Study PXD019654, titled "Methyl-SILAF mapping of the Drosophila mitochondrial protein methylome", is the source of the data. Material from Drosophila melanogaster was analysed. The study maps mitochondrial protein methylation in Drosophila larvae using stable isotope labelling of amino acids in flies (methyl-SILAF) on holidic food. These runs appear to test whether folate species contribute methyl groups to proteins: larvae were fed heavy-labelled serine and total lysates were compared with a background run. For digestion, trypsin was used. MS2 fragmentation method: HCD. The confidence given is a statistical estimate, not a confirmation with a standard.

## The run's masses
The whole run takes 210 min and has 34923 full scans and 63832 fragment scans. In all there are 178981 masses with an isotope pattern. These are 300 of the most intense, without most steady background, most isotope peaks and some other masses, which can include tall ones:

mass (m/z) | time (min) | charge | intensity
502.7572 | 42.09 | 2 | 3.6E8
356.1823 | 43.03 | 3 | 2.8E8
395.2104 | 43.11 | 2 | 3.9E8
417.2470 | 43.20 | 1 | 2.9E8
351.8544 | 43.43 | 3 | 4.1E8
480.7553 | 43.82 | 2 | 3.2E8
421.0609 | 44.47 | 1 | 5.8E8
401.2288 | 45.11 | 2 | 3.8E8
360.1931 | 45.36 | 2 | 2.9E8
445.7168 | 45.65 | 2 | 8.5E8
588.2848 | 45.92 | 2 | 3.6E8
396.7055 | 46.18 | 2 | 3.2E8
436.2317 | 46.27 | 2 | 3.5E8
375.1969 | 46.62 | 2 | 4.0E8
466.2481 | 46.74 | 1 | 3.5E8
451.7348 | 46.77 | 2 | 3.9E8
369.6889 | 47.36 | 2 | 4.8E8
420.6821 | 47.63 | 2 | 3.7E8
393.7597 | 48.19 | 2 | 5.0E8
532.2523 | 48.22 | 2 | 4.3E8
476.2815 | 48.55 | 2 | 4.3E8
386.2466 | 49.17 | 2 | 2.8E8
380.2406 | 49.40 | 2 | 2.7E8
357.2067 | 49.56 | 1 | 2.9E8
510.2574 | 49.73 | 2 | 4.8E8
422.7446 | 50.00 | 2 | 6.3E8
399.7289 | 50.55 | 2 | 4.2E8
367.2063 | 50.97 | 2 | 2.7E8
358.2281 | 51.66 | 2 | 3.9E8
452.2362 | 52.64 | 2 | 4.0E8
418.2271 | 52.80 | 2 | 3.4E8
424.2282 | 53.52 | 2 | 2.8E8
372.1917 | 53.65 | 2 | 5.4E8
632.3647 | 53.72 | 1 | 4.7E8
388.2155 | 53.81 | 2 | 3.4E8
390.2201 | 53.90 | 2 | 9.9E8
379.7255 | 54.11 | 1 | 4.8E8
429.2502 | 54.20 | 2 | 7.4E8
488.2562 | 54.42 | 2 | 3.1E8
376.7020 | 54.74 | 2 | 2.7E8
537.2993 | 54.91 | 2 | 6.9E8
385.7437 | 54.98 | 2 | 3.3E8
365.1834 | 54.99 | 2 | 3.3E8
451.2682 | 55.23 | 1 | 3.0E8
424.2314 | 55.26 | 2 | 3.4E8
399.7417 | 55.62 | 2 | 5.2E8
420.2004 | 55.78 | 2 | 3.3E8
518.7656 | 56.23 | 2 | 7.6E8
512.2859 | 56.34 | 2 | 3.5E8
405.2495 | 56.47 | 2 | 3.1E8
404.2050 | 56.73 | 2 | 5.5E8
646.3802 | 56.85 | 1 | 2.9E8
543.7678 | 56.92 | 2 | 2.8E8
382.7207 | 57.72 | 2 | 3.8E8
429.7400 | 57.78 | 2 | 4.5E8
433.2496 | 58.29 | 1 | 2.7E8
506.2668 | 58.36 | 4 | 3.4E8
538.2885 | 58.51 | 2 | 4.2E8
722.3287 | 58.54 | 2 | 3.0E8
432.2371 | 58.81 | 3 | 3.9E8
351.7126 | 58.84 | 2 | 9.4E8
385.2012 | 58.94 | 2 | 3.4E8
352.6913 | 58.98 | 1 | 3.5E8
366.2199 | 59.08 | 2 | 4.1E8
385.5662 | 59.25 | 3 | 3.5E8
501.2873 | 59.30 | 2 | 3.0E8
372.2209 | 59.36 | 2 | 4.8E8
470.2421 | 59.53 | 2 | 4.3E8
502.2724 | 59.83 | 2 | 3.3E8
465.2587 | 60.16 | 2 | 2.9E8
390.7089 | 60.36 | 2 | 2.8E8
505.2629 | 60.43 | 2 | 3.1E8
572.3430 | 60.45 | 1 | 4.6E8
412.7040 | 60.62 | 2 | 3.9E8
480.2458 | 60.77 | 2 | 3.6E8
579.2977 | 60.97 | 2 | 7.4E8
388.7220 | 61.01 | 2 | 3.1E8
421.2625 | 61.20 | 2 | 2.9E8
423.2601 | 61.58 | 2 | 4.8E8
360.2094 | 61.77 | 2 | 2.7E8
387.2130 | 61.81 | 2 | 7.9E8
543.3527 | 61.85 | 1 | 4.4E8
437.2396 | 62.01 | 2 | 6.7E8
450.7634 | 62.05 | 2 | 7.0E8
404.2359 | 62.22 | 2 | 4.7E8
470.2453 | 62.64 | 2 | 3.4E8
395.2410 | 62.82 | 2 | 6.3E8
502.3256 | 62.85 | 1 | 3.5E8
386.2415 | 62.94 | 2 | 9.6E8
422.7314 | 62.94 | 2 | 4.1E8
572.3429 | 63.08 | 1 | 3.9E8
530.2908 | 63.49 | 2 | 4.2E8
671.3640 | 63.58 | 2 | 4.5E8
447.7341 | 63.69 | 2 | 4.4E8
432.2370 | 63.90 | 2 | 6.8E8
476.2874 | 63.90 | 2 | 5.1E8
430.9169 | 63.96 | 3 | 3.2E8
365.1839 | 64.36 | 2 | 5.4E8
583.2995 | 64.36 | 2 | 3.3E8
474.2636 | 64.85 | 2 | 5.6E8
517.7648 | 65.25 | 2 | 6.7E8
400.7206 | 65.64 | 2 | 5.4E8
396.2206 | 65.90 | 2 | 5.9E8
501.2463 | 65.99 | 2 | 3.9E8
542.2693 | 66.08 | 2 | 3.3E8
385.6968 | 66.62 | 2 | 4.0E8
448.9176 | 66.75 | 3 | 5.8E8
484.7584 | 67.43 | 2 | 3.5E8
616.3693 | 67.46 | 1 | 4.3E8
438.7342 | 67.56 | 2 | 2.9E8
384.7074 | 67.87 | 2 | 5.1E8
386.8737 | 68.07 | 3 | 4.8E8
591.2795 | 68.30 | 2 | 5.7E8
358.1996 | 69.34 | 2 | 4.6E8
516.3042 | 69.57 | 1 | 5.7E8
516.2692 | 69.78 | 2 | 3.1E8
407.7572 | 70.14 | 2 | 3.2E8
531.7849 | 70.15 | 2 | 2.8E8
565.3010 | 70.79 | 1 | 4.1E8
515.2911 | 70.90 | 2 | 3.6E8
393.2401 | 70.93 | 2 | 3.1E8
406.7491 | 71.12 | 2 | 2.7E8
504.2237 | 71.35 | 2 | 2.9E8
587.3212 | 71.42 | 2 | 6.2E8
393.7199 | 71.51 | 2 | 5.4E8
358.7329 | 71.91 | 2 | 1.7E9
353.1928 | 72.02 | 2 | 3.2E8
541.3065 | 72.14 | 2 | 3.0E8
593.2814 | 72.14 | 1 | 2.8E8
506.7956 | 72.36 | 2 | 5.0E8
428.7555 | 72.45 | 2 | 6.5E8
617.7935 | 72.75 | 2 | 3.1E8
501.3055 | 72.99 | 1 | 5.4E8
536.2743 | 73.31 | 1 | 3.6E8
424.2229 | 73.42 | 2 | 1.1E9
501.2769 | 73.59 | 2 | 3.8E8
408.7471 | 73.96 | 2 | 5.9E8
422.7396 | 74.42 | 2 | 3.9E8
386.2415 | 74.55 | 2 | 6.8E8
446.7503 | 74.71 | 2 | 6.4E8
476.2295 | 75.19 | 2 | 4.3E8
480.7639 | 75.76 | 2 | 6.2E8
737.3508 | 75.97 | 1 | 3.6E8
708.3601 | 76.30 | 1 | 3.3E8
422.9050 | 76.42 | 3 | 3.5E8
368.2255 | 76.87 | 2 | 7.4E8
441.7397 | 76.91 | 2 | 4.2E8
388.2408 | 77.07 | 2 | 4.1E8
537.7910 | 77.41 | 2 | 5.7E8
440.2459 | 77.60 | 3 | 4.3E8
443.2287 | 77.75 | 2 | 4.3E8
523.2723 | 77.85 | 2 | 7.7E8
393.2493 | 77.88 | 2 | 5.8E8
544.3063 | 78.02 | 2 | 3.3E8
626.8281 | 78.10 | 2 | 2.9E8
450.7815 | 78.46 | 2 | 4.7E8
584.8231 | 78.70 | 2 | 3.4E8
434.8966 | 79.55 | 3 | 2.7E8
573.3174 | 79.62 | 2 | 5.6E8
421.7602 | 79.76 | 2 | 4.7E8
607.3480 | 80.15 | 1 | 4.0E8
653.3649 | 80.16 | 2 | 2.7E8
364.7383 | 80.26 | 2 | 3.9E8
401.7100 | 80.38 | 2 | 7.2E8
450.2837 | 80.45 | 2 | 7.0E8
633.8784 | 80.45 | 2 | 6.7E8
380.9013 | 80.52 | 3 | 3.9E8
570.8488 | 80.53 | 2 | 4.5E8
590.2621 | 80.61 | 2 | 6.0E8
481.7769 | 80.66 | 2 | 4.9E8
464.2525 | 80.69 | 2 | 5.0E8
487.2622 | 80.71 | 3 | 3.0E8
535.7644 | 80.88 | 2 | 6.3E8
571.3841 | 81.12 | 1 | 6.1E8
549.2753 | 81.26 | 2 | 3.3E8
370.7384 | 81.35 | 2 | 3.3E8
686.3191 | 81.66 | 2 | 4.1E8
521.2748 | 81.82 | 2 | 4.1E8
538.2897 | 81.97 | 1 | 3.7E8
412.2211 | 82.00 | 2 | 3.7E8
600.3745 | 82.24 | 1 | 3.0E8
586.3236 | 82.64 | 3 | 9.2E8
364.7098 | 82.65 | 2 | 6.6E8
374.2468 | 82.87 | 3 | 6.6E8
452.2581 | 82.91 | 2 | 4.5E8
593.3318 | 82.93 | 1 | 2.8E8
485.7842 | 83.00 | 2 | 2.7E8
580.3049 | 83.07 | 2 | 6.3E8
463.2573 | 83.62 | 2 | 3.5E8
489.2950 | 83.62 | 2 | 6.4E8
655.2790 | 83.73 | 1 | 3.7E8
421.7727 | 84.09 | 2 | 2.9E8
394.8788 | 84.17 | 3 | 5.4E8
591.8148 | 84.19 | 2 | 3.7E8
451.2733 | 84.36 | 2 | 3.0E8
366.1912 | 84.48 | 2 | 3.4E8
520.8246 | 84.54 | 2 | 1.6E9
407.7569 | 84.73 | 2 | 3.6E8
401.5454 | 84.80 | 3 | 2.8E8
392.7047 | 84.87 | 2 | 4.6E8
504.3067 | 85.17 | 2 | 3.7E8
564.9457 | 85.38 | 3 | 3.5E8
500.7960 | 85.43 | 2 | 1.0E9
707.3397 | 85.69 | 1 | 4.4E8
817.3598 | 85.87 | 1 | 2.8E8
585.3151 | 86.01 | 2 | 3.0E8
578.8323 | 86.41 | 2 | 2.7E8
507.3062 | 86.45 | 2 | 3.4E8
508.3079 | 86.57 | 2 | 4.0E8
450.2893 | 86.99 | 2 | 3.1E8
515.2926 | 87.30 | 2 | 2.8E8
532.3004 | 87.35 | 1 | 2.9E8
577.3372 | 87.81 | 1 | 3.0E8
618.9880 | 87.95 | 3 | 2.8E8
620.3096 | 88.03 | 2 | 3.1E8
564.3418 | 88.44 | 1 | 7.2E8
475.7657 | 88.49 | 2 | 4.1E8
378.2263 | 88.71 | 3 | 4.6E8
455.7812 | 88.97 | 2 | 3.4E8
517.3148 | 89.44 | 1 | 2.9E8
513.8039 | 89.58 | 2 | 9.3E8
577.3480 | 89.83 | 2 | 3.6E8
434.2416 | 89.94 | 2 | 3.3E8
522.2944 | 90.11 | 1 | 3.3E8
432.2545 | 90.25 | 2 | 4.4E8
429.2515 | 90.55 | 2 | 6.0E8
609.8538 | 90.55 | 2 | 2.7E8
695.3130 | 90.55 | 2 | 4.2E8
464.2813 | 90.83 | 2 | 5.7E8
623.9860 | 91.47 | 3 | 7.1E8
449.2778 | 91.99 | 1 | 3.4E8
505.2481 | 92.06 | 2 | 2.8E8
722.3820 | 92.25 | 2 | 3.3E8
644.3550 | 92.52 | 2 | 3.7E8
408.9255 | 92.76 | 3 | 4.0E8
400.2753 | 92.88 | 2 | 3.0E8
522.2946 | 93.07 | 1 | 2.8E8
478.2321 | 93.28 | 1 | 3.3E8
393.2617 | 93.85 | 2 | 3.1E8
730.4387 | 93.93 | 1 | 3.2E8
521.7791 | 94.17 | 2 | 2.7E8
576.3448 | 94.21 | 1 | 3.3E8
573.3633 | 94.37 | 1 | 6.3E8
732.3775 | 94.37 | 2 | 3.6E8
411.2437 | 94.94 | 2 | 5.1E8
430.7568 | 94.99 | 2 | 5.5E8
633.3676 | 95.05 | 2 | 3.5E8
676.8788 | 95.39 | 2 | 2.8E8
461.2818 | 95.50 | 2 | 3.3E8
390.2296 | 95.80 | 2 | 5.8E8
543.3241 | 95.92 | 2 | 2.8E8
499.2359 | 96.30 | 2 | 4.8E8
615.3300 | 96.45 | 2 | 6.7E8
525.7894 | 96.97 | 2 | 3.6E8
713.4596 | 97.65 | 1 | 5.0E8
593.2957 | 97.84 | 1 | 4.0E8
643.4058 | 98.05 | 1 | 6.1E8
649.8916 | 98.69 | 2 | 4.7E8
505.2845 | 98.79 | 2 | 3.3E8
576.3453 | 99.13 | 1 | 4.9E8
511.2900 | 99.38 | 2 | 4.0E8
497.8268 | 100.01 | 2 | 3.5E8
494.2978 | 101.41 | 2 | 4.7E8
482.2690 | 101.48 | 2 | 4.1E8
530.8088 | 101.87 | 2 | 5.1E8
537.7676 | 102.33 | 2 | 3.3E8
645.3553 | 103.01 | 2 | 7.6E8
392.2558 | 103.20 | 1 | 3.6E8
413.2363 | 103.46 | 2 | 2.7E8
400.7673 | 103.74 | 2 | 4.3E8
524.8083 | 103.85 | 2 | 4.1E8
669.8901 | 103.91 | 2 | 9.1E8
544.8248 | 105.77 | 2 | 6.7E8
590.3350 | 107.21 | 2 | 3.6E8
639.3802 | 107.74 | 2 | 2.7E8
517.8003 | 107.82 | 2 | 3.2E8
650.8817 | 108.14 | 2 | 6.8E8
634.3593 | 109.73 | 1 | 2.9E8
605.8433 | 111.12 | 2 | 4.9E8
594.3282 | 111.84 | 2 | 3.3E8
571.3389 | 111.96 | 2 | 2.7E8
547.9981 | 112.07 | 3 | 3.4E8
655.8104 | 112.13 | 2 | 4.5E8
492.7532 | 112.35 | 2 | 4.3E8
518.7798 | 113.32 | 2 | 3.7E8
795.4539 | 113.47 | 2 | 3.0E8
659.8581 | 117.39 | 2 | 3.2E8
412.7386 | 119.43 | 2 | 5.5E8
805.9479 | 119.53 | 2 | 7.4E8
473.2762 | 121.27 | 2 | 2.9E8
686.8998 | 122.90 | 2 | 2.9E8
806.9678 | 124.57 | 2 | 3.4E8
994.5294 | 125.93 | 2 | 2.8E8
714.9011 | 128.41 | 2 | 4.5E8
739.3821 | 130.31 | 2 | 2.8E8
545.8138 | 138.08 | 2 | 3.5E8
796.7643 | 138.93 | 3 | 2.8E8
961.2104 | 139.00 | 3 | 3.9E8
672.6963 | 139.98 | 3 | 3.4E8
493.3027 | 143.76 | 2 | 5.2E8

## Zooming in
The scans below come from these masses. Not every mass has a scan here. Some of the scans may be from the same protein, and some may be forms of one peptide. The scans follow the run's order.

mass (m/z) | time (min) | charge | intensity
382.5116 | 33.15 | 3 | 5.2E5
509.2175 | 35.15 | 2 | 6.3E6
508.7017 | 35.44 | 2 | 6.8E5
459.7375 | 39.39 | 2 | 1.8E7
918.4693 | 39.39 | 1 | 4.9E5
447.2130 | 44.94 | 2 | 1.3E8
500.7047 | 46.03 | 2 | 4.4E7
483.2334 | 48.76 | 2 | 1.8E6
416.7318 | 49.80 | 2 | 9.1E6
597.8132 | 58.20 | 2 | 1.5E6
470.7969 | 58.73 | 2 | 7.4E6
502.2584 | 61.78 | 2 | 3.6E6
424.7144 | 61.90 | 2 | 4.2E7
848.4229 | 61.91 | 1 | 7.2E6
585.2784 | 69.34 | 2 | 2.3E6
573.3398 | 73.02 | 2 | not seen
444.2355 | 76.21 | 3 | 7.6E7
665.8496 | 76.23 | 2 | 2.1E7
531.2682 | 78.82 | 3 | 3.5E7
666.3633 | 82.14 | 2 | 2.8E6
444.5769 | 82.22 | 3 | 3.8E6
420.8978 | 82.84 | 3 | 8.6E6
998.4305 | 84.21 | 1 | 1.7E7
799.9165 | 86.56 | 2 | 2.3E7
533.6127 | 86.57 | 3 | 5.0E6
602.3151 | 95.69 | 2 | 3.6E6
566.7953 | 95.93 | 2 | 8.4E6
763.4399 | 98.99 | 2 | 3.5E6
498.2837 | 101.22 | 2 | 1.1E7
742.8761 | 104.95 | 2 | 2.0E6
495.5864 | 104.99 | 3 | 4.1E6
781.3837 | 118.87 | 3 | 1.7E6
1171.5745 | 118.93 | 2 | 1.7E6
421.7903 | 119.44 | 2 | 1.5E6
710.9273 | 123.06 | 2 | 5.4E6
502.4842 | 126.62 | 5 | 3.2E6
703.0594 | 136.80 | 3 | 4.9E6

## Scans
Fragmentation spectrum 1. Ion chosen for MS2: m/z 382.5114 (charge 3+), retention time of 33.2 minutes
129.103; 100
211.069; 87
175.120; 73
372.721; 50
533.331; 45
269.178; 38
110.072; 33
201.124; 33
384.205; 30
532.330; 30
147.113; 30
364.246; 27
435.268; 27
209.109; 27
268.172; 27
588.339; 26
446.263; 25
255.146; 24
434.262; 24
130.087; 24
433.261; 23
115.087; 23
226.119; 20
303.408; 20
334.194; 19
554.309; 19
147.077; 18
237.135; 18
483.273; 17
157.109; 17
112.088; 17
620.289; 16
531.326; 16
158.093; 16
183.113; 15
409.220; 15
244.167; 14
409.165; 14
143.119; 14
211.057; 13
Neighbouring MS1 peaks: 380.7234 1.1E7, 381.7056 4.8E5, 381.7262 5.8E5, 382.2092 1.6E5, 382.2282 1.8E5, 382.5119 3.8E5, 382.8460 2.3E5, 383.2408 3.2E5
Annotated peaks:
- y(1)+, 147.113
- y(1)-H2O+, 129.103
- y(1)-NH3+, 130.087
- b(3)-NH3+, 409.165
- imm(H), 110.072
Proposed sequence: KC(cam)HAADMANK, probability 0.35

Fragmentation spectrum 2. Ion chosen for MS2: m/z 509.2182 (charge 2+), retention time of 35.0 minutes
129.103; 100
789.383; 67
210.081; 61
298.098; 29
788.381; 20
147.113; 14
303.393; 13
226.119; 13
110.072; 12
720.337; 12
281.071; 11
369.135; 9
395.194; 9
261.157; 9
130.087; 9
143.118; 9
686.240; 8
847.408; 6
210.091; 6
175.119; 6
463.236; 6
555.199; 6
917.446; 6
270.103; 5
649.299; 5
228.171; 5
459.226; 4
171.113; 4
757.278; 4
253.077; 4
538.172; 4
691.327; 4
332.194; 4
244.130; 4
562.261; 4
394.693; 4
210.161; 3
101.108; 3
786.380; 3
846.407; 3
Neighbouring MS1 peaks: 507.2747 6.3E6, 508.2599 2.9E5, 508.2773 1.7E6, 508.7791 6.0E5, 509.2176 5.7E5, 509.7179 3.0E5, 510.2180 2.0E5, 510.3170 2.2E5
Annotated peaks:
- y(1)+, 147.113
- y(2)+, 261.157
- y(3)+, 332.194
- y(4)+, 463.236
- y(6)+, 649.299
- y(7)+, 720.337
- b(2)+, 298.098
- b(3)+, 369.135
- b(5)+, 555.199
- b(6)+, 686.240
- b(7)+, 757.278
- y(1)-H2O+, 129.103
- y(1)-NH3+, 130.087
- y(2)-NH3+, 244.130
- a(2)+, 270.103
- imm(K), 101.108
- imm(H), 110.072
Proposed sequence: C(cam)HAADMANK, probability 0.99

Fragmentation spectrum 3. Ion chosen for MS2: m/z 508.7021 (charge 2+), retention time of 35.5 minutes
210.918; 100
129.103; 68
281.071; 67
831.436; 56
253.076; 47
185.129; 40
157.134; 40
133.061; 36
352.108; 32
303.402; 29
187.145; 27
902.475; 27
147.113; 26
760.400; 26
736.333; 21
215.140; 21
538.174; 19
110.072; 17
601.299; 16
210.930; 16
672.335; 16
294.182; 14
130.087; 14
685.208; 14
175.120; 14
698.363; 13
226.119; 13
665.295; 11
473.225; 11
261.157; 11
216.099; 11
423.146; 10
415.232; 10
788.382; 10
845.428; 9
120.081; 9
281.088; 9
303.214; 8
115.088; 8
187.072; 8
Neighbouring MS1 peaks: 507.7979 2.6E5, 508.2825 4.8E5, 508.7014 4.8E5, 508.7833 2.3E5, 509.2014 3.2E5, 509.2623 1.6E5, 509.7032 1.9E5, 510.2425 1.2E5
Against scan 2, the neutral mass is about 1.03 Da lighter. Recurring here: scan 2's y(1)+ and y(2)+. Moved by the same mass: scan 2's b(6)+ to 685.208.
Annotated peaks:
- y(1)+, 147.113
- y(2)+, 261.157
- y(6)+, 665.295
- y(7)+, 736.333
- b(2)+, 281.071
- b(3)+, 352.108
- b(4)+, 423.146
- b(5)+, 538.174
- b(6)+, 685.208
- y(1)-H2O+, 129.103
- y(1)-NH3+, 130.087
- y(4)-CH4SO+, 415.232
- y(6)-CH4SO+, 601.299
- y(7)-CH4SO+, 672.335
- a(2)+, 253.076
- imm(H), 110.072
Proposed sequence: C(pyrocam)HAADM(ox)ANK, probability 0.75

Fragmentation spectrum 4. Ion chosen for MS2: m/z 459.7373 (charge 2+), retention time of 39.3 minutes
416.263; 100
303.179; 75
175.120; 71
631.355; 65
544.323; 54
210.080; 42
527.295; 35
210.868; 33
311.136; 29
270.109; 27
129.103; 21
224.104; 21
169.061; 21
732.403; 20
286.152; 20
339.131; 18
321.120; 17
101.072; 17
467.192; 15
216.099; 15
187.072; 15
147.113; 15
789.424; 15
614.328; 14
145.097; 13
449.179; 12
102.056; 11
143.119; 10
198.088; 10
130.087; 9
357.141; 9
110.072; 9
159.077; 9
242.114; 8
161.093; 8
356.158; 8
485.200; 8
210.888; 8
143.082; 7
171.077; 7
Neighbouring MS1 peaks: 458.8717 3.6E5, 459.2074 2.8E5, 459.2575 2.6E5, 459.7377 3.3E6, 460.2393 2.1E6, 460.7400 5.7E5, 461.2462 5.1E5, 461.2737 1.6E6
Annotated peaks:
- y(1)+, 175.120
- y(2)+, 303.179
- y(3)+, 416.263
- y(4)+, 544.323
- y(5)+, 631.355
- y(6)+, 732.403
- y(7)+, 789.424
- b(2)+, 187.072
- y(2)-NH3+, 286.152
- y(4)-NH3+, 527.295
- y(5)-NH3+, 614.328
- b(2)-H2O+, 169.061
- b(3)-H2O+, 270.109
- b(4)-H2O+, 357.141
- b(5)-H2O+, 485.200
- a(1)+, 102.056
- a(2)+, 159.077
- internal-SQ-H2O, 198.088
- internal-SQ, 216.099
- imm(Q), 101.072
Proposed sequence: EGTSQIQR, probability 0.99

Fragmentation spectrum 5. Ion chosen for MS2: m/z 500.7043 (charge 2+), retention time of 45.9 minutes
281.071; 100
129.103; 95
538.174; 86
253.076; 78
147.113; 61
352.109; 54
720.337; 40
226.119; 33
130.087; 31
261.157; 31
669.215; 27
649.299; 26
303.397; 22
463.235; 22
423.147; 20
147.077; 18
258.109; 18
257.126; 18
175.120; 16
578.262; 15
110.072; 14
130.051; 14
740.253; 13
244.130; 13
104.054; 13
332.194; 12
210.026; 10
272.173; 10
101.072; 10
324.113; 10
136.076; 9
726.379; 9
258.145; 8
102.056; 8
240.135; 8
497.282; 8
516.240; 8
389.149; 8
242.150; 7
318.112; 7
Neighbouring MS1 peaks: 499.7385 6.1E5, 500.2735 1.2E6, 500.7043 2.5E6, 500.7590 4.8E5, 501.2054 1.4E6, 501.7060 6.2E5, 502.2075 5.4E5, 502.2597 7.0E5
Against scan 2, this peptide measures about 17.03 Da lighter. The peaks in common include scan 2's y(1)+, y(2)+, y(3)+, y(4)+, y(6)+ and y(7)+. Moved by the same mass: that scan's b(2)+ to 281.071, b(3)+ to 352.109, b(5)+ to 538.174, b(6)+ to 669.215, b(7)+ to 740.253.
Annotated peaks:
- y(1)+, 147.113
- y(2)+, 261.157
- y(3)+, 332.194
- y(4)+, 463.235
- y(5)+, 578.262
- y(6)+, 649.299
- y(7)+, 720.337
- b(2)+, 281.071
- b(3)+, 352.109
- b(4)+, 423.147
- b(5)+, 538.174
- b(6)+, 669.215
- b(7)+, 740.253
- y(1)-H2O+, 129.103
- y(1)-NH3+, 130.087
- y(2)-NH3+, 244.130
- a(2)+, 253.076
- a(3)+, 324.113
- internal-AAD, 258.109
- internal-ADM, 318.112
- internal-AADM, 389.149
- imm(M), 104.054
- imm(H), 110.072
Proposed sequence: C(pyrocam)HAADMANK, probability 0.75

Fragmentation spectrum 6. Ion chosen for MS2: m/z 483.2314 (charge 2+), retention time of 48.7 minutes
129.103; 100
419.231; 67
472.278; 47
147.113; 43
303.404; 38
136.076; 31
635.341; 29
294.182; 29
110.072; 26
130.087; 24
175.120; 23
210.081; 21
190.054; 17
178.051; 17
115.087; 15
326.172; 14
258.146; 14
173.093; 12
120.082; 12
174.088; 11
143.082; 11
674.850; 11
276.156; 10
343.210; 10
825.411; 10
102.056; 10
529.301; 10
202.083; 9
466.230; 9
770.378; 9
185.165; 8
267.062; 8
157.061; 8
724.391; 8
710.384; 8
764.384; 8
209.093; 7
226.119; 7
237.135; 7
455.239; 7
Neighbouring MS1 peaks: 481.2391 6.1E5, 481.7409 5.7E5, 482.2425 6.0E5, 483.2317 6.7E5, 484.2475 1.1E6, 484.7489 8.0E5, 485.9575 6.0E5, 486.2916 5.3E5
Annotated peaks:
- y(1)+, 147.113
- y(2)+, 276.156
- y(4)+, 472.278
- y(5)+, 635.341
- y(6)+, 764.384
- b(2)+, 202.083
- y(1)-H2O+, 129.103
- y(1)-NH3+, 130.087
- y(2)-H2O+, 258.146
- a(2)+, 174.088
- internal-PVE, 326.172
- imm(E), 102.056
- imm(Y), 136.076
Proposed sequence: NSEYPVEK, probability 0.90

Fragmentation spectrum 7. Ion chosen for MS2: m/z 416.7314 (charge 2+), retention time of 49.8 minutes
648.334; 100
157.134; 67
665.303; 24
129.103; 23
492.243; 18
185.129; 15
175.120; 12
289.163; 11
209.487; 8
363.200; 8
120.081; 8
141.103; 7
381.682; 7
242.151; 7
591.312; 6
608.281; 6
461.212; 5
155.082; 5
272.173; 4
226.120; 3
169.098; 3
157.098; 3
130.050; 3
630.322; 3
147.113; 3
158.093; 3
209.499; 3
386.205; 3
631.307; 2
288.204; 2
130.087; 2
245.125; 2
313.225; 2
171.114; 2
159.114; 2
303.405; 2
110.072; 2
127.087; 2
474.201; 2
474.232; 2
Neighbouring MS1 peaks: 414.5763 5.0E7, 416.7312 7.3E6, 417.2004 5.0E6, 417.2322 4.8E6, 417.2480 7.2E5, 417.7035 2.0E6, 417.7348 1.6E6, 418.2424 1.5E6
Annotated peaks:
- y(1)+, 175.120
- y(3)+, 363.200
- y(4)+, 492.243
- y(5)+, 591.312
- y(6)+, 648.334
- b(2)+, 185.129
- b(3)+, 242.151
- y(1)-NH3+, 158.093
- y(2)-NH3+, 245.125
- y(4)-H2O+, 474.232
- y(6)-H2O+, 630.322
- y(6)-NH3+, 631.307
- a(2)+, 157.134
- internal-GV-CO, 129.103
- internal-GV, 157.098
- internal-IG, 171.114
Proposed sequence: AIGVETSR, probability 0.99

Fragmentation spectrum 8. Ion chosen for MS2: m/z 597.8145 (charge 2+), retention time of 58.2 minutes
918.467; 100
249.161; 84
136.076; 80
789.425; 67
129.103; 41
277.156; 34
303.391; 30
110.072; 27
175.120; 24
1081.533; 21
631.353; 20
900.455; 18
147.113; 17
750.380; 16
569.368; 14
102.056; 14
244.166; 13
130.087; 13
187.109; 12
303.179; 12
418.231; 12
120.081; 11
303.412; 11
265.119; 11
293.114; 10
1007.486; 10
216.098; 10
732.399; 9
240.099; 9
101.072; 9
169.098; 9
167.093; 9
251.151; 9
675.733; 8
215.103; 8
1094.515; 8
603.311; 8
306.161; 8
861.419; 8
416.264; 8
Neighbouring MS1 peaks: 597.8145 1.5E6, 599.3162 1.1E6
Compared with scan 4, the neutral mass is about 276.15 Da heavier. Shared peaks include scan 4's y(1)+, y(2)+, y(3)+, y(5)+, y(6)+ and y(7)+.
Annotated peaks:
- y(1)+, 175.120
- y(2)+, 303.179
- y(3)+, 416.264
- y(5)+, 631.353
- y(6)+, 732.399
- y(7)+, 789.425
- y(8)+, 918.467
- y(9)+, 1081.533
- b(2)+, 277.156
- y(8)-H2O+, 900.455
- a(2)+, 249.161
- internal-SQ, 216.098
- internal-YE-CO, 265.119
- internal-YE, 293.114
- imm(Q), 101.072
- imm(E), 102.056
- imm(Y), 136.076
Proposed sequence: IYEGTSQIQR, probability 0.99

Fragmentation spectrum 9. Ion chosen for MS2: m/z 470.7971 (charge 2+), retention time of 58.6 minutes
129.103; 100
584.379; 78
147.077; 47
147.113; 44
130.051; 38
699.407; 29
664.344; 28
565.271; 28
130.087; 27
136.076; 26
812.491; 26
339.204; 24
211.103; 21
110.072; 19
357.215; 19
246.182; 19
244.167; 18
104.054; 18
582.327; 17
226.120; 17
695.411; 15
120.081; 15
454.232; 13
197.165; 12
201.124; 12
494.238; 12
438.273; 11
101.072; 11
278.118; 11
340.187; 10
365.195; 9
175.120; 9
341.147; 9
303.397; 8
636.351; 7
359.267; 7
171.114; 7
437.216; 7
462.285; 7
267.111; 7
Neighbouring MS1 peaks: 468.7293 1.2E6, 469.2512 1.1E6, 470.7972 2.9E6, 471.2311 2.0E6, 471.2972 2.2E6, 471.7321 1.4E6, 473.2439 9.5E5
Annotated peaks:
- y(1)+, 147.113
- y(2)+, 246.182
- y(3)+, 359.267
- y(4)++, 244.167
- y(5)+, 584.379
- y(6)+, 699.407
- y(7)+, 812.491
- b(3)+, 357.215
- b(5)+, 582.327
- b(6)+, 695.411
- y(1)-H2O+, 129.103
- y(1)-NH3+, 130.087
- b(3)-H2O+, 339.204
- b(3)-NH3+, 340.187
- prec-NH3++, 462.285
- internal-PQ, 226.120
- internal-DPQ, 341.147
- internal-PQIV, 438.273
- internal-LDPQ, 454.232
- imm(Q), 101.072
Proposed sequence: KLDPQIVK, probability 0.99

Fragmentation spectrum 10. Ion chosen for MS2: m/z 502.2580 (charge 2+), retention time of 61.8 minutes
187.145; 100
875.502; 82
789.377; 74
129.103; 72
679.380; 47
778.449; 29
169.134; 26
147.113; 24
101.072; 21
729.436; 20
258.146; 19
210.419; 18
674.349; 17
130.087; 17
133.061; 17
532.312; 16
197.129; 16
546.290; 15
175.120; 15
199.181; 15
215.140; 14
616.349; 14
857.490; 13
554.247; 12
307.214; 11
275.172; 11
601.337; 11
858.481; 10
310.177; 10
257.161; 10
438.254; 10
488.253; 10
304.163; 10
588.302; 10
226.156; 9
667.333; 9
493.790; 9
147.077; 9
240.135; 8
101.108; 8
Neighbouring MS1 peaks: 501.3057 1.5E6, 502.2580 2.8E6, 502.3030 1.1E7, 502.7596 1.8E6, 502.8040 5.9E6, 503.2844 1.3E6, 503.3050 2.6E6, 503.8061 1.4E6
Annotated peaks:
- y(1)+, 175.120
- y(2)+, 304.163
- y(4)+, 546.290
- y(5)+, 674.349
- y(6)+, 789.377
- b(2)+, 215.140
- b(2)-H2O+, 197.129
- a(2)+, 187.145
- imm(Q), 101.072
Proposed sequence: TIDQLEER, probability 0.99

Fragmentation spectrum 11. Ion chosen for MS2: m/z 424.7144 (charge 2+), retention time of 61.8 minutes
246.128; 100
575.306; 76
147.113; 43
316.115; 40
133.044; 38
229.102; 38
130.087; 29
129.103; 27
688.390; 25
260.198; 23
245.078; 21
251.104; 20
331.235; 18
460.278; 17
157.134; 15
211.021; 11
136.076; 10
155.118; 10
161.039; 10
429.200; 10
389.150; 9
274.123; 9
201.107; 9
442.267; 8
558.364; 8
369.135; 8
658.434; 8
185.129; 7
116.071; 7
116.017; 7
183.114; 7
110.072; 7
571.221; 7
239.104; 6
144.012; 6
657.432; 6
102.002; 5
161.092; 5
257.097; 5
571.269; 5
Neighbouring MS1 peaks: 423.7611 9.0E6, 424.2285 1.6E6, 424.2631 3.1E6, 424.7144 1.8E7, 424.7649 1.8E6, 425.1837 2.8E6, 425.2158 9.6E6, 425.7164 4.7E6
Annotated peaks:
- y(1)+, 147.113
- y(2)+, 260.198
- y(3)+, 331.235
- y(4)+, 460.278
- y(5)+, 575.306
- y(6)+, 688.390
- b(2)+, 274.123
- b(3)+, 389.150
- y(1)-H2O+, 129.103
- y(1)-NH3+, 130.087
- y(4)-H2O+, 442.267
- b(5)-H2O+, 571.221
- a(1)+, 133.044
- a(2)+, 246.128
- internal-AL-CO, 157.134
- internal-AL, 185.129
- internal-DE, 245.078
- internal-DEA, 316.115
- internal-LDEA, 429.200
Proposed sequence: C(cam)LDEALK, probability 0.99

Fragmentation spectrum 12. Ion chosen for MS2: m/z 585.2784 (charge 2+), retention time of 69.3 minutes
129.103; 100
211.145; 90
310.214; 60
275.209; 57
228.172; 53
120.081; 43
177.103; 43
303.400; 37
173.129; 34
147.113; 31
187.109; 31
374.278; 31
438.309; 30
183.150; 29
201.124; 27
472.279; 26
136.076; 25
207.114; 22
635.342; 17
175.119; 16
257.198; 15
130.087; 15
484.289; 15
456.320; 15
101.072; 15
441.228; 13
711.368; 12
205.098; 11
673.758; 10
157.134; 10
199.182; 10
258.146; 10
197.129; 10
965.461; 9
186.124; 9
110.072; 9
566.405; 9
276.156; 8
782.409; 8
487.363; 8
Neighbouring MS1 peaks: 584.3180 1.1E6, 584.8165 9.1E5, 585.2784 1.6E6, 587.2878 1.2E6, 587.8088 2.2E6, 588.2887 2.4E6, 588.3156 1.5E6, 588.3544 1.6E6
Against scan 6, the neutral mass is about 204.09 Da heavier. The peaks in common include scan 6's y(1)+, y(2)+, y(4)+ and y(5)+.
Annotated peaks:
- y(1)+, 147.113
- y(2)+, 276.156
- y(4)+, 472.279
- y(5)+, 635.342
- y(8)+, 965.461
- b(2)+, 205.098
- y(1)-H2O+, 129.103
- y(1)-NH3+, 130.087
- y(2)-H2O+, 258.146
- a(2)+, 177.103
- imm(F), 120.081
- imm(Y), 136.076
Proposed sequence: GFNSEYPVEK, probability 0.99

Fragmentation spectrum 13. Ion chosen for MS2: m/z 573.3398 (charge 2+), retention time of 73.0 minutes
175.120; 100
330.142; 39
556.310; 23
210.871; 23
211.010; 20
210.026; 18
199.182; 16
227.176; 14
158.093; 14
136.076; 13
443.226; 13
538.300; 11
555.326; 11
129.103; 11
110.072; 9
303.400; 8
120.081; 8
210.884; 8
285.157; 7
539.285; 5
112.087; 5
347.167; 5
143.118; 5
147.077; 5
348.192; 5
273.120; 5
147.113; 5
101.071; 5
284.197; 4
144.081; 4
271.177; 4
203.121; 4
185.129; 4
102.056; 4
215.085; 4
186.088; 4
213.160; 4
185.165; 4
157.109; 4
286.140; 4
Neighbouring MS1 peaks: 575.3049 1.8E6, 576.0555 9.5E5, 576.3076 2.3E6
Annotated peaks: none made
Proposed sequence: no reliable match

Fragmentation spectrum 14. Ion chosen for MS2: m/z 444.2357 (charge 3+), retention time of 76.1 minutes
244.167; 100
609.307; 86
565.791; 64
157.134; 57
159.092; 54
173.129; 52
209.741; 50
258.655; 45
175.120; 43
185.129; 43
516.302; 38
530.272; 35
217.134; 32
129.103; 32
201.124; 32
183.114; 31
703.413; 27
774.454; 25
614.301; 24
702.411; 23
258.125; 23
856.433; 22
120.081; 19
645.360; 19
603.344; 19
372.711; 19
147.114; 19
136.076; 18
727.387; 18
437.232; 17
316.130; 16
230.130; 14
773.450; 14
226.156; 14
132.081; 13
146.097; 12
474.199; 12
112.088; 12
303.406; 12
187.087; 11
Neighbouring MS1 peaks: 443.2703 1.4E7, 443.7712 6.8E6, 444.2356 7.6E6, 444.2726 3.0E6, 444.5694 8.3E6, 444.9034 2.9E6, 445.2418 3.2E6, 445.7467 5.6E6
Annotated peaks:
- y(1)+, 175.120
- y(4)+, 516.302
- y(4)++, 258.655
- y(6)++, 372.711
- y(7)++, 437.232
- y(8)++, 530.272
- y(9)++, 565.791
- y(10)++, 609.307
- b(2)+, 201.124
- y(5)-NH3+, 614.301
- y(6)-NH3+, 727.387
- y(7)-NH3+, 856.433
- b(2)-H2O+, 183.114
- a(2)+, 173.129
- a(3)+, 244.167
- internal-AW-CO, 230.130
- internal-AW, 258.125
- internal-WE, 316.130
- internal-SAWE, 474.199
- imm(R-NH3), 112.088
- imm(W), 159.092
Proposed sequence: LSAWEIDQGRR, probability 0.99

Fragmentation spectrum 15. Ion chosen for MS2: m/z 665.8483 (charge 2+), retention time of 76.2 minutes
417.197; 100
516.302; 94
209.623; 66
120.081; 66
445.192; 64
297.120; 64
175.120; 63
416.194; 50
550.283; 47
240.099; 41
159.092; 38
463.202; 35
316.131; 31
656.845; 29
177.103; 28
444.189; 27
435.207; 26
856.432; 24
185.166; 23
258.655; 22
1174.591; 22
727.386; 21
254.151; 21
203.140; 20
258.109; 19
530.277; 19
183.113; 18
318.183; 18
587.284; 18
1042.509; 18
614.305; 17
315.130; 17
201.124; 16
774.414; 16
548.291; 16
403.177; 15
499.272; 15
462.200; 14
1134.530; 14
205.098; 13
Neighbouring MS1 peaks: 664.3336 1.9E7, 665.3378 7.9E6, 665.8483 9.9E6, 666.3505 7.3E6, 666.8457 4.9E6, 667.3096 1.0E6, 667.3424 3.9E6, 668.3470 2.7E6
The same neutral mass as scan 14, in a different charge state and at about the same time. The peaks in common include scan 14's b(2)+, y(1)+, y(4)+ and y(8)++.
Annotated peaks:
- y(1)+, 175.120
- y(4)+, 516.302
- y(8)++, 530.277
- b(2)+, 201.124
- b(5)+, 587.284
- y(4)-NH3+, 499.272
- y(5)-NH3+, 614.305
- y(6)-NH3+, 727.386
- y(7)-NH3+, 856.432
- y(8)-NH3+, 1042.509
- b(2)-H2O+, 183.113
- b(3)-H2O+, 254.151
- prec-H2O++, 656.845
- imm(W), 159.092
Proposed sequence: LSAWEIDQGRR, probability 0.99

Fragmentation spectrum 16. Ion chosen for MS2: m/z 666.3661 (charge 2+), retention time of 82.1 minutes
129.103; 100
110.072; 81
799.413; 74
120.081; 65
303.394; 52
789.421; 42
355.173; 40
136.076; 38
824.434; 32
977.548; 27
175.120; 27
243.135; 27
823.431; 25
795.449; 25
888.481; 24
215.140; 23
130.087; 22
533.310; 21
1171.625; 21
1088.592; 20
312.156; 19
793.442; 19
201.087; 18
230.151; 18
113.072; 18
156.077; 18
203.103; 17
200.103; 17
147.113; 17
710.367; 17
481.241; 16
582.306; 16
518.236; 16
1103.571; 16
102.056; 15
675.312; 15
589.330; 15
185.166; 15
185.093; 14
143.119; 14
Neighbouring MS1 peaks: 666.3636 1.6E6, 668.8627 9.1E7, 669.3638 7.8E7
Annotated peaks:
- y(3)+, 355.173
- y(4)+, 518.236
- y(7)+, 799.413
- b(2)+, 230.151
- b(5)+, 533.310
- b(9)+, 977.548
- y(2)-H2O+, 200.103
- y(2)-NH3+, 201.087
- internal-PIAYH, 582.306
- internal-PIAYHQ, 710.367
- imm(H), 110.072
- imm(F), 120.081
- imm(Y), 136.076
Proposed sequence: KTFGVPIAYHQA, probability 0.65

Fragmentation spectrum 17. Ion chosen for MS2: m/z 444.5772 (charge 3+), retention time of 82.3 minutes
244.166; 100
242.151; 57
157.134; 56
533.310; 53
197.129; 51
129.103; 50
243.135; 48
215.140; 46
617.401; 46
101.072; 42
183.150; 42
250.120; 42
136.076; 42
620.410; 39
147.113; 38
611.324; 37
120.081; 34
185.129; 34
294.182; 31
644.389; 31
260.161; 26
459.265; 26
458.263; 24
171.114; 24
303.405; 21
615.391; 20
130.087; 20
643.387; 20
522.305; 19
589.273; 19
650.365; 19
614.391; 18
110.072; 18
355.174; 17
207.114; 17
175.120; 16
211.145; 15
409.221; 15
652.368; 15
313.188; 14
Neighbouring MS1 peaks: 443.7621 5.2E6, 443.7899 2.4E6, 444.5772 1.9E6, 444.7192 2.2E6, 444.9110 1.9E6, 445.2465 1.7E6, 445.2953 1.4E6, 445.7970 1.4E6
Annotated peaks:
- y(3)+, 355.174
- y(5)+, 589.273
- b(5)+, 533.310
- imm(Q), 101.072
- imm(H), 110.072
- imm(F), 120.081
- imm(Y), 136.076
Proposed sequence: KTFGVPIAYHQA, probability 0.75

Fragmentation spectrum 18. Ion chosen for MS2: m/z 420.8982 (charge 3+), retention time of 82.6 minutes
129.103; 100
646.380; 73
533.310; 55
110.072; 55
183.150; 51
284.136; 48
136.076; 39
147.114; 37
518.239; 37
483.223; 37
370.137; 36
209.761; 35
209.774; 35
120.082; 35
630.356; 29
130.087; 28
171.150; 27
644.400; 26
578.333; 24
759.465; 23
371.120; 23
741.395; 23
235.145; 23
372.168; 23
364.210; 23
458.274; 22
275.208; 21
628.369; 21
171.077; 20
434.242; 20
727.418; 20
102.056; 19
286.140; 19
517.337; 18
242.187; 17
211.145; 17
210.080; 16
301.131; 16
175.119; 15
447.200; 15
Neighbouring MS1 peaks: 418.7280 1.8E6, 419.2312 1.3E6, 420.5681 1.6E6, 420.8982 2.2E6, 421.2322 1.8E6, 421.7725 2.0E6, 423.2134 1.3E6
Annotated peaks:
- y(2)+, 284.136
- y(3)+, 447.200
- y(4)+, 518.239
- b(4)+, 434.242
- b(5)+, 533.310
- internal-AYH, 372.168
- imm(H), 110.072
- imm(F), 120.082
- imm(Y), 136.076
Proposed sequence: KTFGVPIAYHQ, probability 0.99

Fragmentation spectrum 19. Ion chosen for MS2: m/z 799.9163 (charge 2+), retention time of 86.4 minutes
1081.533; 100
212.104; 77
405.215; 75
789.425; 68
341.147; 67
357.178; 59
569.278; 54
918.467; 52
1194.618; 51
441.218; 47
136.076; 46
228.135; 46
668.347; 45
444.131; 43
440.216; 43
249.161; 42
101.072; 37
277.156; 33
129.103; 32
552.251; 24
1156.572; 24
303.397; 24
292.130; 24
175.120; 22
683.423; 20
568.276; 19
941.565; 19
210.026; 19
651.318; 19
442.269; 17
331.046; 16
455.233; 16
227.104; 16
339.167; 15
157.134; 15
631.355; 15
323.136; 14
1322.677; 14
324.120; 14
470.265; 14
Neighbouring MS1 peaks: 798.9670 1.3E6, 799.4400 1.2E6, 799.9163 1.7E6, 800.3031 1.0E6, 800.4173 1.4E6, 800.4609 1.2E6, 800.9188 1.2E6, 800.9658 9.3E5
Against scan 8, this peptide measures about 404.20 Da heavier. The peaks in common include scan 8's b(2)+, y(1)+, y(5)+, y(7)+, y(8)+ and y(9)+.
Annotated peaks:
- y(1)+, 175.120
- y(5)+, 631.355
- y(7)+, 789.425
- y(8)+, 918.467
- y(9)+, 1081.533
- y(10)+, 1194.618
- y(11)+, 1322.677
- b(2)+, 277.156
- b(3)+, 405.215
- a(2)+, 249.161
- internal-YQIY, 568.276
- imm(Q), 101.072
- imm(Y), 136.076
Proposed sequence: IYQIYEGTSQIQR, probability 0.99

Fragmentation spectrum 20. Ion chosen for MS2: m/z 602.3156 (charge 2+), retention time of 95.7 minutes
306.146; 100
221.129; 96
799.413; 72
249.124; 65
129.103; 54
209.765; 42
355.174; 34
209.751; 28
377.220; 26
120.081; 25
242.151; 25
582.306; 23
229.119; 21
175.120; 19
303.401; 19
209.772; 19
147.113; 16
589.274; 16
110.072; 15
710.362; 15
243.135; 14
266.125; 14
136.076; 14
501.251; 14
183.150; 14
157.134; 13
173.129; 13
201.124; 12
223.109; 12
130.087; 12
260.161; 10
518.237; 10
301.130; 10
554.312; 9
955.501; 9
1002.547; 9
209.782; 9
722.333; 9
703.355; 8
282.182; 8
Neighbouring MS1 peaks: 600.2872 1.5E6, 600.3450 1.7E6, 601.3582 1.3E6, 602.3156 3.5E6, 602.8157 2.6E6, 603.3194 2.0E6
Annotated peaks:
- y(3)+, 355.174
- y(4)+, 518.237
- y(5)+, 589.274
- y(7)+, 799.413
- y(9)+, 955.501
- b(2)+, 249.124
- b(3)+, 306.146
- a(2)+, 221.129
- internal-HQ, 266.125
- internal-PIA, 282.182
- internal-YH, 301.130
- internal-PIAYH, 582.306
- internal-PIAYHQ, 710.362
- imm(H), 110.072
- imm(F), 120.081
- imm(Y), 136.076
Proposed sequence: TFGVPIAYHQA, probability 0.99

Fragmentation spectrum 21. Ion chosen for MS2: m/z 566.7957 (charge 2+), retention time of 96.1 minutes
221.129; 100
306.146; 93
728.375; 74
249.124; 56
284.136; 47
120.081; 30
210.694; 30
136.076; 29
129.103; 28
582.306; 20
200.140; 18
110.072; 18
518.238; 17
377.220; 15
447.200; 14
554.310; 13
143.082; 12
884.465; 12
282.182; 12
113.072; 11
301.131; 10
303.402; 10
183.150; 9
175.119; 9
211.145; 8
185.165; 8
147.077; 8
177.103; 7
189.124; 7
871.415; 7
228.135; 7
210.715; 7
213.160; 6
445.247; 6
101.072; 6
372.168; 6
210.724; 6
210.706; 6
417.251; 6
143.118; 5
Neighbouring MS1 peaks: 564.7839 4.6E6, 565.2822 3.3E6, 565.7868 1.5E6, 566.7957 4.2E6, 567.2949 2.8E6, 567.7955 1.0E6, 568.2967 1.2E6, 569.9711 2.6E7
Against scan 20, the neutral mass is about 71.04 Da lighter. Shared peaks include scan 20's b(2)+ and b(3)+. Moved by the same mass: scan 20's y(3)+ to 284.136 (y(2)+ here), y(4)+ to 447.200 (y(3)+ here), y(5)+ to 518.238 (y(4)+ here), y(7)+ to 728.375 (y(6)+ here), y(9)+ to 884.465 (y(8)+ here).
Annotated peaks:
- y(1)+, 147.077
- y(2)+, 284.136
- y(3)+, 447.200
- y(4)+, 518.238
- y(6)+, 728.375
- y(8)+, 884.465
- b(2)+, 249.124
- b(3)+, 306.146
- a(2)+, 221.129
- internal-PI-CO, 183.150
- internal-PI, 211.145
- internal-PIA, 282.182
- internal-YH, 301.131
- internal-AYH, 372.168
- internal-PIAY, 445.247
- internal-PIAYH, 582.306
- imm(Q), 101.072
- imm(H), 110.072
- imm(F), 120.081
- imm(Y), 136.076
Proposed sequence: TFGVPIAYHQ, probability 0.99

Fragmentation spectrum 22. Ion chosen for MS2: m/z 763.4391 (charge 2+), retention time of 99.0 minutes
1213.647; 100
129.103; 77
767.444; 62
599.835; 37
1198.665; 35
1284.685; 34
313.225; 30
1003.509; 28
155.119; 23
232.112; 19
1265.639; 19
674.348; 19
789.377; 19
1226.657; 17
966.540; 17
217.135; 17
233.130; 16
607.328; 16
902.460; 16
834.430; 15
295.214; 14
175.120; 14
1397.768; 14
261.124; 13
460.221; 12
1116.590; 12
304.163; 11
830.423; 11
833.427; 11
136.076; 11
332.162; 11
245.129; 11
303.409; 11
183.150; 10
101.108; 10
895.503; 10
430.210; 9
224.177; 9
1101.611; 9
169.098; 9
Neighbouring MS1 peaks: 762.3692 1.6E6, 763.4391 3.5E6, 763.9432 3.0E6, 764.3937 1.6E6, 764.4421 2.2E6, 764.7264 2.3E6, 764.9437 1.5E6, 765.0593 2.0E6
Compared with scan 10, the neutral mass is about 522.36 Da heavier. The peaks in common include that scan's y(1)+, y(2)+, y(5)+ and y(6)+.
Annotated peaks:
- y(1)+, 175.120
- y(2)+, 304.163
- y(5)+, 674.348
- y(6)+, 789.377
- y(7)+, 902.460
- y(8)+, 1003.509
- y(9)+, 1116.590
- y(10)+, 1213.647
- y(10)++, 607.328
- y(11)+, 1284.685
- y(12)+, 1397.768
- b(3)+, 313.225
- b(2)-H2O+, 224.177
- b(3)-H2O+, 295.214
- a(1)+, 101.108
- internal-AP, 169.098
Proposed sequence: KLAPLTIDQLEER, probability 0.99

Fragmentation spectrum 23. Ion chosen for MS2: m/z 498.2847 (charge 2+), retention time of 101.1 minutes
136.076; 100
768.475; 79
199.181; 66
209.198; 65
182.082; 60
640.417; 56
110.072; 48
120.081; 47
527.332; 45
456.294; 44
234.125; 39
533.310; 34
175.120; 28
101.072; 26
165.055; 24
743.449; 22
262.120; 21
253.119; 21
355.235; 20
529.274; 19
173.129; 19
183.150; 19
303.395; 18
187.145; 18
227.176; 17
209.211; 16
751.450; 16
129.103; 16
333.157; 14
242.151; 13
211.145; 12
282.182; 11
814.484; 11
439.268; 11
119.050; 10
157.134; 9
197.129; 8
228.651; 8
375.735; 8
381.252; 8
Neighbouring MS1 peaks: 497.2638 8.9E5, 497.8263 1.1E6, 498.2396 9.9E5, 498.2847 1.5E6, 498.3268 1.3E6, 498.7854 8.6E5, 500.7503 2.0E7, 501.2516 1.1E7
Compared with scan 18, this peptide measures about 265.12 Da lighter. Recurring here: that scan's b(5)+. Moved by the same mass: that scan's y(3)+ to 182.082 (y(1)+ here), y(4)+ to 253.119 (y(2)+ here).
Annotated peaks:
- y(1)+, 182.082
- y(2)+, 253.119
- b(5)+, 533.310
- b(7)+, 743.449
- b(8)+, 814.484
- internal-PIA, 282.182
- internal-VPIA, 381.252
- imm(F), 120.081
- imm(Y), 136.076
Proposed sequence: KTFGVPIAY, probability 0.65

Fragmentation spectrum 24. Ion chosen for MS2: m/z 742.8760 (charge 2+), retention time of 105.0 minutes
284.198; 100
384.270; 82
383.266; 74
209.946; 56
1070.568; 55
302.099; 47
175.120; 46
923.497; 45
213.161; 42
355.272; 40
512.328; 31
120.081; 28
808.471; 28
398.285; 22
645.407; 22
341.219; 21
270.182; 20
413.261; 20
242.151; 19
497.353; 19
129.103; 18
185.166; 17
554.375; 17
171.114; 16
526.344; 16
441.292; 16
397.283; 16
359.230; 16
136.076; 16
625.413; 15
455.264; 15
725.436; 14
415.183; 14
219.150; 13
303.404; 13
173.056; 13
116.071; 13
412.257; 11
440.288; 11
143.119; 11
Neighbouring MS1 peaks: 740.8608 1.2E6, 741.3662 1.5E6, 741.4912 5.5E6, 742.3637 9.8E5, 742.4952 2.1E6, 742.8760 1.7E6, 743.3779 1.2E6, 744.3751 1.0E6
Annotated peaks:
- y(1)+, 175.120
- y(6)+, 645.407
- y(7)+, 808.471
- y(8)+, 923.497
- y(9)+, 1070.568
- b(2)+, 173.056
- b(3)+, 302.099
- b(4)+, 415.183
- internal-AGL, 242.151
- imm(F), 120.081
- imm(Y), 136.076
Proposed sequence: N(deam)GELFDYTAGLKR, probability 0.95

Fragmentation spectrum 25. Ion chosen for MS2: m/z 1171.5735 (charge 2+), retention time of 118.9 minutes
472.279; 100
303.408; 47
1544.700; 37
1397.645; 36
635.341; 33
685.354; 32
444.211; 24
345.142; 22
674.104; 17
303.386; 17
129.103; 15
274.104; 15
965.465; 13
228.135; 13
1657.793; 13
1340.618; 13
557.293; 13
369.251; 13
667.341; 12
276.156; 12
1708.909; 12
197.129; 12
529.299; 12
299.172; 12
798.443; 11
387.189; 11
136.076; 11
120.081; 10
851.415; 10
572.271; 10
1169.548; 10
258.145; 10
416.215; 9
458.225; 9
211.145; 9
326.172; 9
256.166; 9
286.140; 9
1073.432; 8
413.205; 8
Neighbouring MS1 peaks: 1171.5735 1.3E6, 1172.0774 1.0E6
Compared with scan 12, this peptide measures about 1172.59 Da heavier. The peaks in common include scan 12's y(2)+, y(4)+, y(5)+ and y(8)+.
Annotated peaks:
- y(2)+, 276.156
- y(4)+, 472.279
- y(5)+, 635.341
- y(7)+, 851.415
- y(8)+, 965.465
- y(10)+, 1169.548
- y(12)+, 1340.618
- y(13)+, 1397.645
- y(14)+, 1544.700
- y(15)+, 1657.793
- b(4)+, 387.189
- b(5)+, 458.225
- b(6)+, 557.293
- b(7)+, 685.354
- b(8)+, 798.443
- y(1)-H2O+, 129.103
- y(2)-H2O+, 258.145
- b(7)-H2O+, 667.341
- a(6)+, 529.299
- internal-PV, 197.129
- internal-VQ, 228.135
- internal-ASD, 274.104
- internal-DAV, 286.140
- internal-AVQ, 299.172
- internal-PVE, 326.172
- internal-ASDA, 345.142
- imm(F), 120.081
- imm(Y), 136.076
Proposed sequence: IASDAVQIFGGNGFNSEYPVEK, probability 0.99

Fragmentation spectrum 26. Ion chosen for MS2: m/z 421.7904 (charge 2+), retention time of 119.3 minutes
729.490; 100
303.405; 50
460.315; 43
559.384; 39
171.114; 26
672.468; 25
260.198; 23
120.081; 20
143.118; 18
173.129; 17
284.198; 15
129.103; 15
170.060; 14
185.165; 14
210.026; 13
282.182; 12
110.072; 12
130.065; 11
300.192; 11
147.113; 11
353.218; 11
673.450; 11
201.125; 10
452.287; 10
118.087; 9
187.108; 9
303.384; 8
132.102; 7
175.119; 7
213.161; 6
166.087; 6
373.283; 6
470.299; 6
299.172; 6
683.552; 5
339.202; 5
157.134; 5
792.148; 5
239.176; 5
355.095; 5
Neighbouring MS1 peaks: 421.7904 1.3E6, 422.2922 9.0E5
Annotated peaks:
- y(1)+, 147.113
- y(2)+, 260.198
- y(3)+, 373.283
- y(4)+, 460.315
- y(5)+, 559.384
- y(6)+, 672.468
- y(7)+, 729.490
- b(2)+, 171.114
- b(3)+, 284.198
- b(5)+, 470.299
- y(1)-H2O+, 129.103
- b(5)-H2O+, 452.287
- a(2)+, 143.118
- internal-SL-CO, 173.129
- internal-LV-CO, 185.165
- internal-VS, 187.108
- internal-SL, 201.125
- internal-LV, 213.161
- internal-LVS-H2O, 282.182
- internal-LVS, 300.192
Proposed sequence: LGLVSLLK, probability 0.99

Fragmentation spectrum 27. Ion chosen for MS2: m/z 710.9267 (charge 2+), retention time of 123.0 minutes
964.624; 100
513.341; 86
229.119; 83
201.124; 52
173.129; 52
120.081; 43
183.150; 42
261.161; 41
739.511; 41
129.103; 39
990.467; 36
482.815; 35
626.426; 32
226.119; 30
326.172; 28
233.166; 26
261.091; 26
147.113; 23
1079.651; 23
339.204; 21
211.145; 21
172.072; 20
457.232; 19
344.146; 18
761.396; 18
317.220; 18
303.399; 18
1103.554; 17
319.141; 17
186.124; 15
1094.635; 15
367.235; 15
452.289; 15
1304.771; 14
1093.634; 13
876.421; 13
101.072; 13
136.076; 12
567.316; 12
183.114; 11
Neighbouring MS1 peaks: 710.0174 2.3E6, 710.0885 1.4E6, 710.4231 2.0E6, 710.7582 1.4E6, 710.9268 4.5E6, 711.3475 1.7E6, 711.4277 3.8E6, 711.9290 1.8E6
Annotated peaks:
- y(1)+, 147.113
- y(3)+, 317.220
- y(5)+, 513.341
- y(6)+, 626.426
- y(7)+, 739.511
- y(9)+, 964.624
- y(9)++, 482.815
- y(10)+, 1079.651
- b(2)+, 229.119
- b(4)+, 457.232
- y(1)-H2O+, 129.103
- a(2)+, 201.124
- internal-LP-CO, 183.150
- internal-LP, 211.145
- internal-PQ, 226.119
- internal-IDP, 326.172
- internal-PQL, 339.204
- internal-DID, 344.146
- internal-PVAV, 367.235
- internal-PQLL, 452.289
- imm(Q), 101.072
Proposed sequence: IDIDPQLLPVAVK, probability 0.99

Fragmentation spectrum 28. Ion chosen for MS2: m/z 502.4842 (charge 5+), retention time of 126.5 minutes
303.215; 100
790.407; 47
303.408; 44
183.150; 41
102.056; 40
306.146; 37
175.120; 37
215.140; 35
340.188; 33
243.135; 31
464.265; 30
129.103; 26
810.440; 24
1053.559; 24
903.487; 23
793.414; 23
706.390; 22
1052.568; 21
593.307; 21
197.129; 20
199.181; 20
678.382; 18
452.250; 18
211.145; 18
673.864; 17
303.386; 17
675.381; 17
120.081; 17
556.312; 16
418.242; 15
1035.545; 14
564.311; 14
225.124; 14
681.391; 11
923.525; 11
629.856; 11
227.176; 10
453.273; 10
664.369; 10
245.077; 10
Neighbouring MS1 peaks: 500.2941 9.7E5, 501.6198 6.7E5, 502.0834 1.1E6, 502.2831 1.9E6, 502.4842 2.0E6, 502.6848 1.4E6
Annotated peaks:
- y(1)+, 175.120
- y(2)+, 303.215
- y(3)+, 418.242
- y(5)+, 675.381
- y(6)+, 790.407
- y(7)+, 903.487
- y(7)++, 452.250
- y(10)++, 629.856
- y(11)++, 678.382
- b(6)+, 681.391
- b(7)+, 810.440
- b(8)+, 923.525
- b(9)+, 1052.568
- y(9)-H2O++, 564.311
- b(2)-NH3+, 225.124
- b(6)-NH3+, 664.369
- b(7)-NH3+, 793.414
- b(9)-NH3+, 1035.545
- internal-PL-CO, 183.150
- internal-PV, 197.129
- internal-LI-CO, 199.181
- internal-PL, 211.145
- internal-EL-CO, 215.140
- internal-LI, 227.176
- internal-EL, 243.135
- internal-DE, 245.077
- internal-PLE, 340.188
- internal-PLEL, 453.273
- imm(E), 102.056
Proposed sequence: QLKPVDELEVPLELIDEKDKR selected as M+2, probability 0.99

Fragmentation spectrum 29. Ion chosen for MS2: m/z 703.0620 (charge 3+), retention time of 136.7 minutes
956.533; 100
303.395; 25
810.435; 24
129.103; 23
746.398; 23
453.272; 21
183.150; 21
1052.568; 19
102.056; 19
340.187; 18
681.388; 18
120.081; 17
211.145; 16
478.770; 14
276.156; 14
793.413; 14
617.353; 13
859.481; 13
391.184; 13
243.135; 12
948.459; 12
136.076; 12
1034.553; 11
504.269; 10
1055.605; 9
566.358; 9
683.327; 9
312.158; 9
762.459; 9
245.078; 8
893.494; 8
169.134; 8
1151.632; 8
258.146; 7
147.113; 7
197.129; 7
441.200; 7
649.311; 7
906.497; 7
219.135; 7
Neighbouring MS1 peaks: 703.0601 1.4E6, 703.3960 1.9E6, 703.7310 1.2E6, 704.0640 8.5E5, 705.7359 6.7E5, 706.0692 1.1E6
Annotated peaks:
- y(1)+, 147.113
- y(2)+, 276.156
- y(3)+, 391.184
- y(4)+, 504.269
- y(5)+, 617.353
- y(6)+, 746.398
- y(7)+, 859.481
- y(8)+, 956.533
- y(8)++, 478.770
- y(9)+, 1055.605
- b(6)+, 681.388
- b(7)+, 810.435
- b(9)+, 1052.568
- b(10)+, 1151.632
- y(1)-H2O+, 129.103
- y(2)-H2O+, 258.146
- b(7)-NH3+, 793.413
- b(8)-NH3+, 906.497
- b(9)-H2O+, 1034.553
- internal-PV-CO, 169.134
- internal-PL-CO, 183.150
- internal-PV, 197.129
- internal-PL, 211.145
- internal-EL, 243.135
- internal-DE, 245.078
- internal-PVD, 312.158
- internal-PLE, 340.187
- internal-PVDE, 441.200
- internal-PLEL, 453.272
- internal-PLELI, 566.358
- internal-PVDELE, 683.327
- imm(E), 102.056
Proposed sequence: QLKPVDELEVPLELIDEK, probability 0.99

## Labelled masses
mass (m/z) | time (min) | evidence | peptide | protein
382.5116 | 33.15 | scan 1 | KC(cam)HAADMANK (only a guess) | Mcad, if the peptide is right
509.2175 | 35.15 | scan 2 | C(cam)HAADMANK | Mcad
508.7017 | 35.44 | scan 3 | C(pyrocam)HAADM(ox)ANK (uncertain) | Mcad, if the peptide is right
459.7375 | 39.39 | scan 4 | EGTSQIQR | Mcad
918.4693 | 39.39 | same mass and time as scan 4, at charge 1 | EGTSQIQR | Mcad
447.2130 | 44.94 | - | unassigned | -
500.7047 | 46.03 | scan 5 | C(pyrocam)HAADMANK (uncertain) | Mcad, if the peptide is right
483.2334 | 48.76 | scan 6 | NSEYPVEK | Mcad
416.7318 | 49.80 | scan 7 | AIGVETSR | Mcad
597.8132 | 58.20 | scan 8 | IYEGTSQIQR | Mcad
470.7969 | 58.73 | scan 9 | KLDPQIVK | mRpL40
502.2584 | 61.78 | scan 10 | TIDQLEER | mRpL40
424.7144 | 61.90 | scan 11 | C(cam)LDEALK | Mcad
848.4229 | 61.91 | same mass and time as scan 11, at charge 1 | C(cam)LDEALK | Mcad
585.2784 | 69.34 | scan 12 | GFNSEYPVEK | Mcad
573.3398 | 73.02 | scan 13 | unassigned | -
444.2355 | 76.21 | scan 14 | LSAWEIDQGRR | Mcad
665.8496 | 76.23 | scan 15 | LSAWEIDQGRR | Mcad
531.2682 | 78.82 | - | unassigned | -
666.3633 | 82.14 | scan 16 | KTFGVPIAYHQA (uncertain) | Mcad, if the peptide is right
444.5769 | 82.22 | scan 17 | KTFGVPIAYHQA (uncertain) | Mcad, if the peptide is right
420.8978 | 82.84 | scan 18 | KTFGVPIAYHQ | Mcad
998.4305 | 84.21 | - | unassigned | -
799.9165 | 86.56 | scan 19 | IYQIYEGTSQIQR | Mcad
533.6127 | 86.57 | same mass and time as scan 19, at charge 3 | IYQIYEGTSQIQR | Mcad
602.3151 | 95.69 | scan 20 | TFGVPIAYHQA | Mcad
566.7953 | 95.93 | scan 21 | TFGVPIAYHQ | Mcad
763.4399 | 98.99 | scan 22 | KLAPLTIDQLEER | mRpL40
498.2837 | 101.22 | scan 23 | KTFGVPIAY (uncertain) | Mcad, if the peptide is right
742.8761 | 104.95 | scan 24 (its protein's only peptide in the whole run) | N(deam)GELFDYTAGLKR | LD08826p (Q7JW07) (rests on one peptide)
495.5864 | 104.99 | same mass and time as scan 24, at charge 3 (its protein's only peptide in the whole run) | N(deam)GELFDYTAGLKR | LD08826p (Q7JW07) (rests on one peptide)
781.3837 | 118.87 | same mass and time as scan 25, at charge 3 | IASDAVQIFGGNGFNSEYPVEK | Mcad
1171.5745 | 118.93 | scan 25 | IASDAVQIFGGNGFNSEYPVEK | Mcad
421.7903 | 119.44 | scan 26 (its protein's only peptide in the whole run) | LGLVSLLK | Cyp6g1 (rests on one peptide)
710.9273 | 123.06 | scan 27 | IDIDPQLLPVAVK | mRpL40
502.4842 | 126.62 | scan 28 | QLKPVDELEVPLELIDEKDKR selected as M+2 | mRpL40
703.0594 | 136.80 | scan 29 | QLKPVDELEVPLELIDEK | mRpL40

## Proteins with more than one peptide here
- Scans 2, 4, 6, 7, 8, 11, 12, 14, 15, 18, 19, 20, 21 and 25: 13 peptides of Medium-chain specific acyl-CoA dehydrogenase, mitochondrial (Mcad, Q9VSA3). These scans cover residues 291-297, 303-314, 323-330, 335-345, 355-385 and 392-404 of its 419 residues. Scans 1, 3, 5, 16, 17 and 23 may belong here too.
- Scans 9, 10, 22, 27, 28 and 29: 6 peptides of Large ribosomal subunit protein mL40 (mRpL40, Q9VGP7). These scans cover residues 43-50, 73-93, 96-108 and 156-168 of its 196 residues.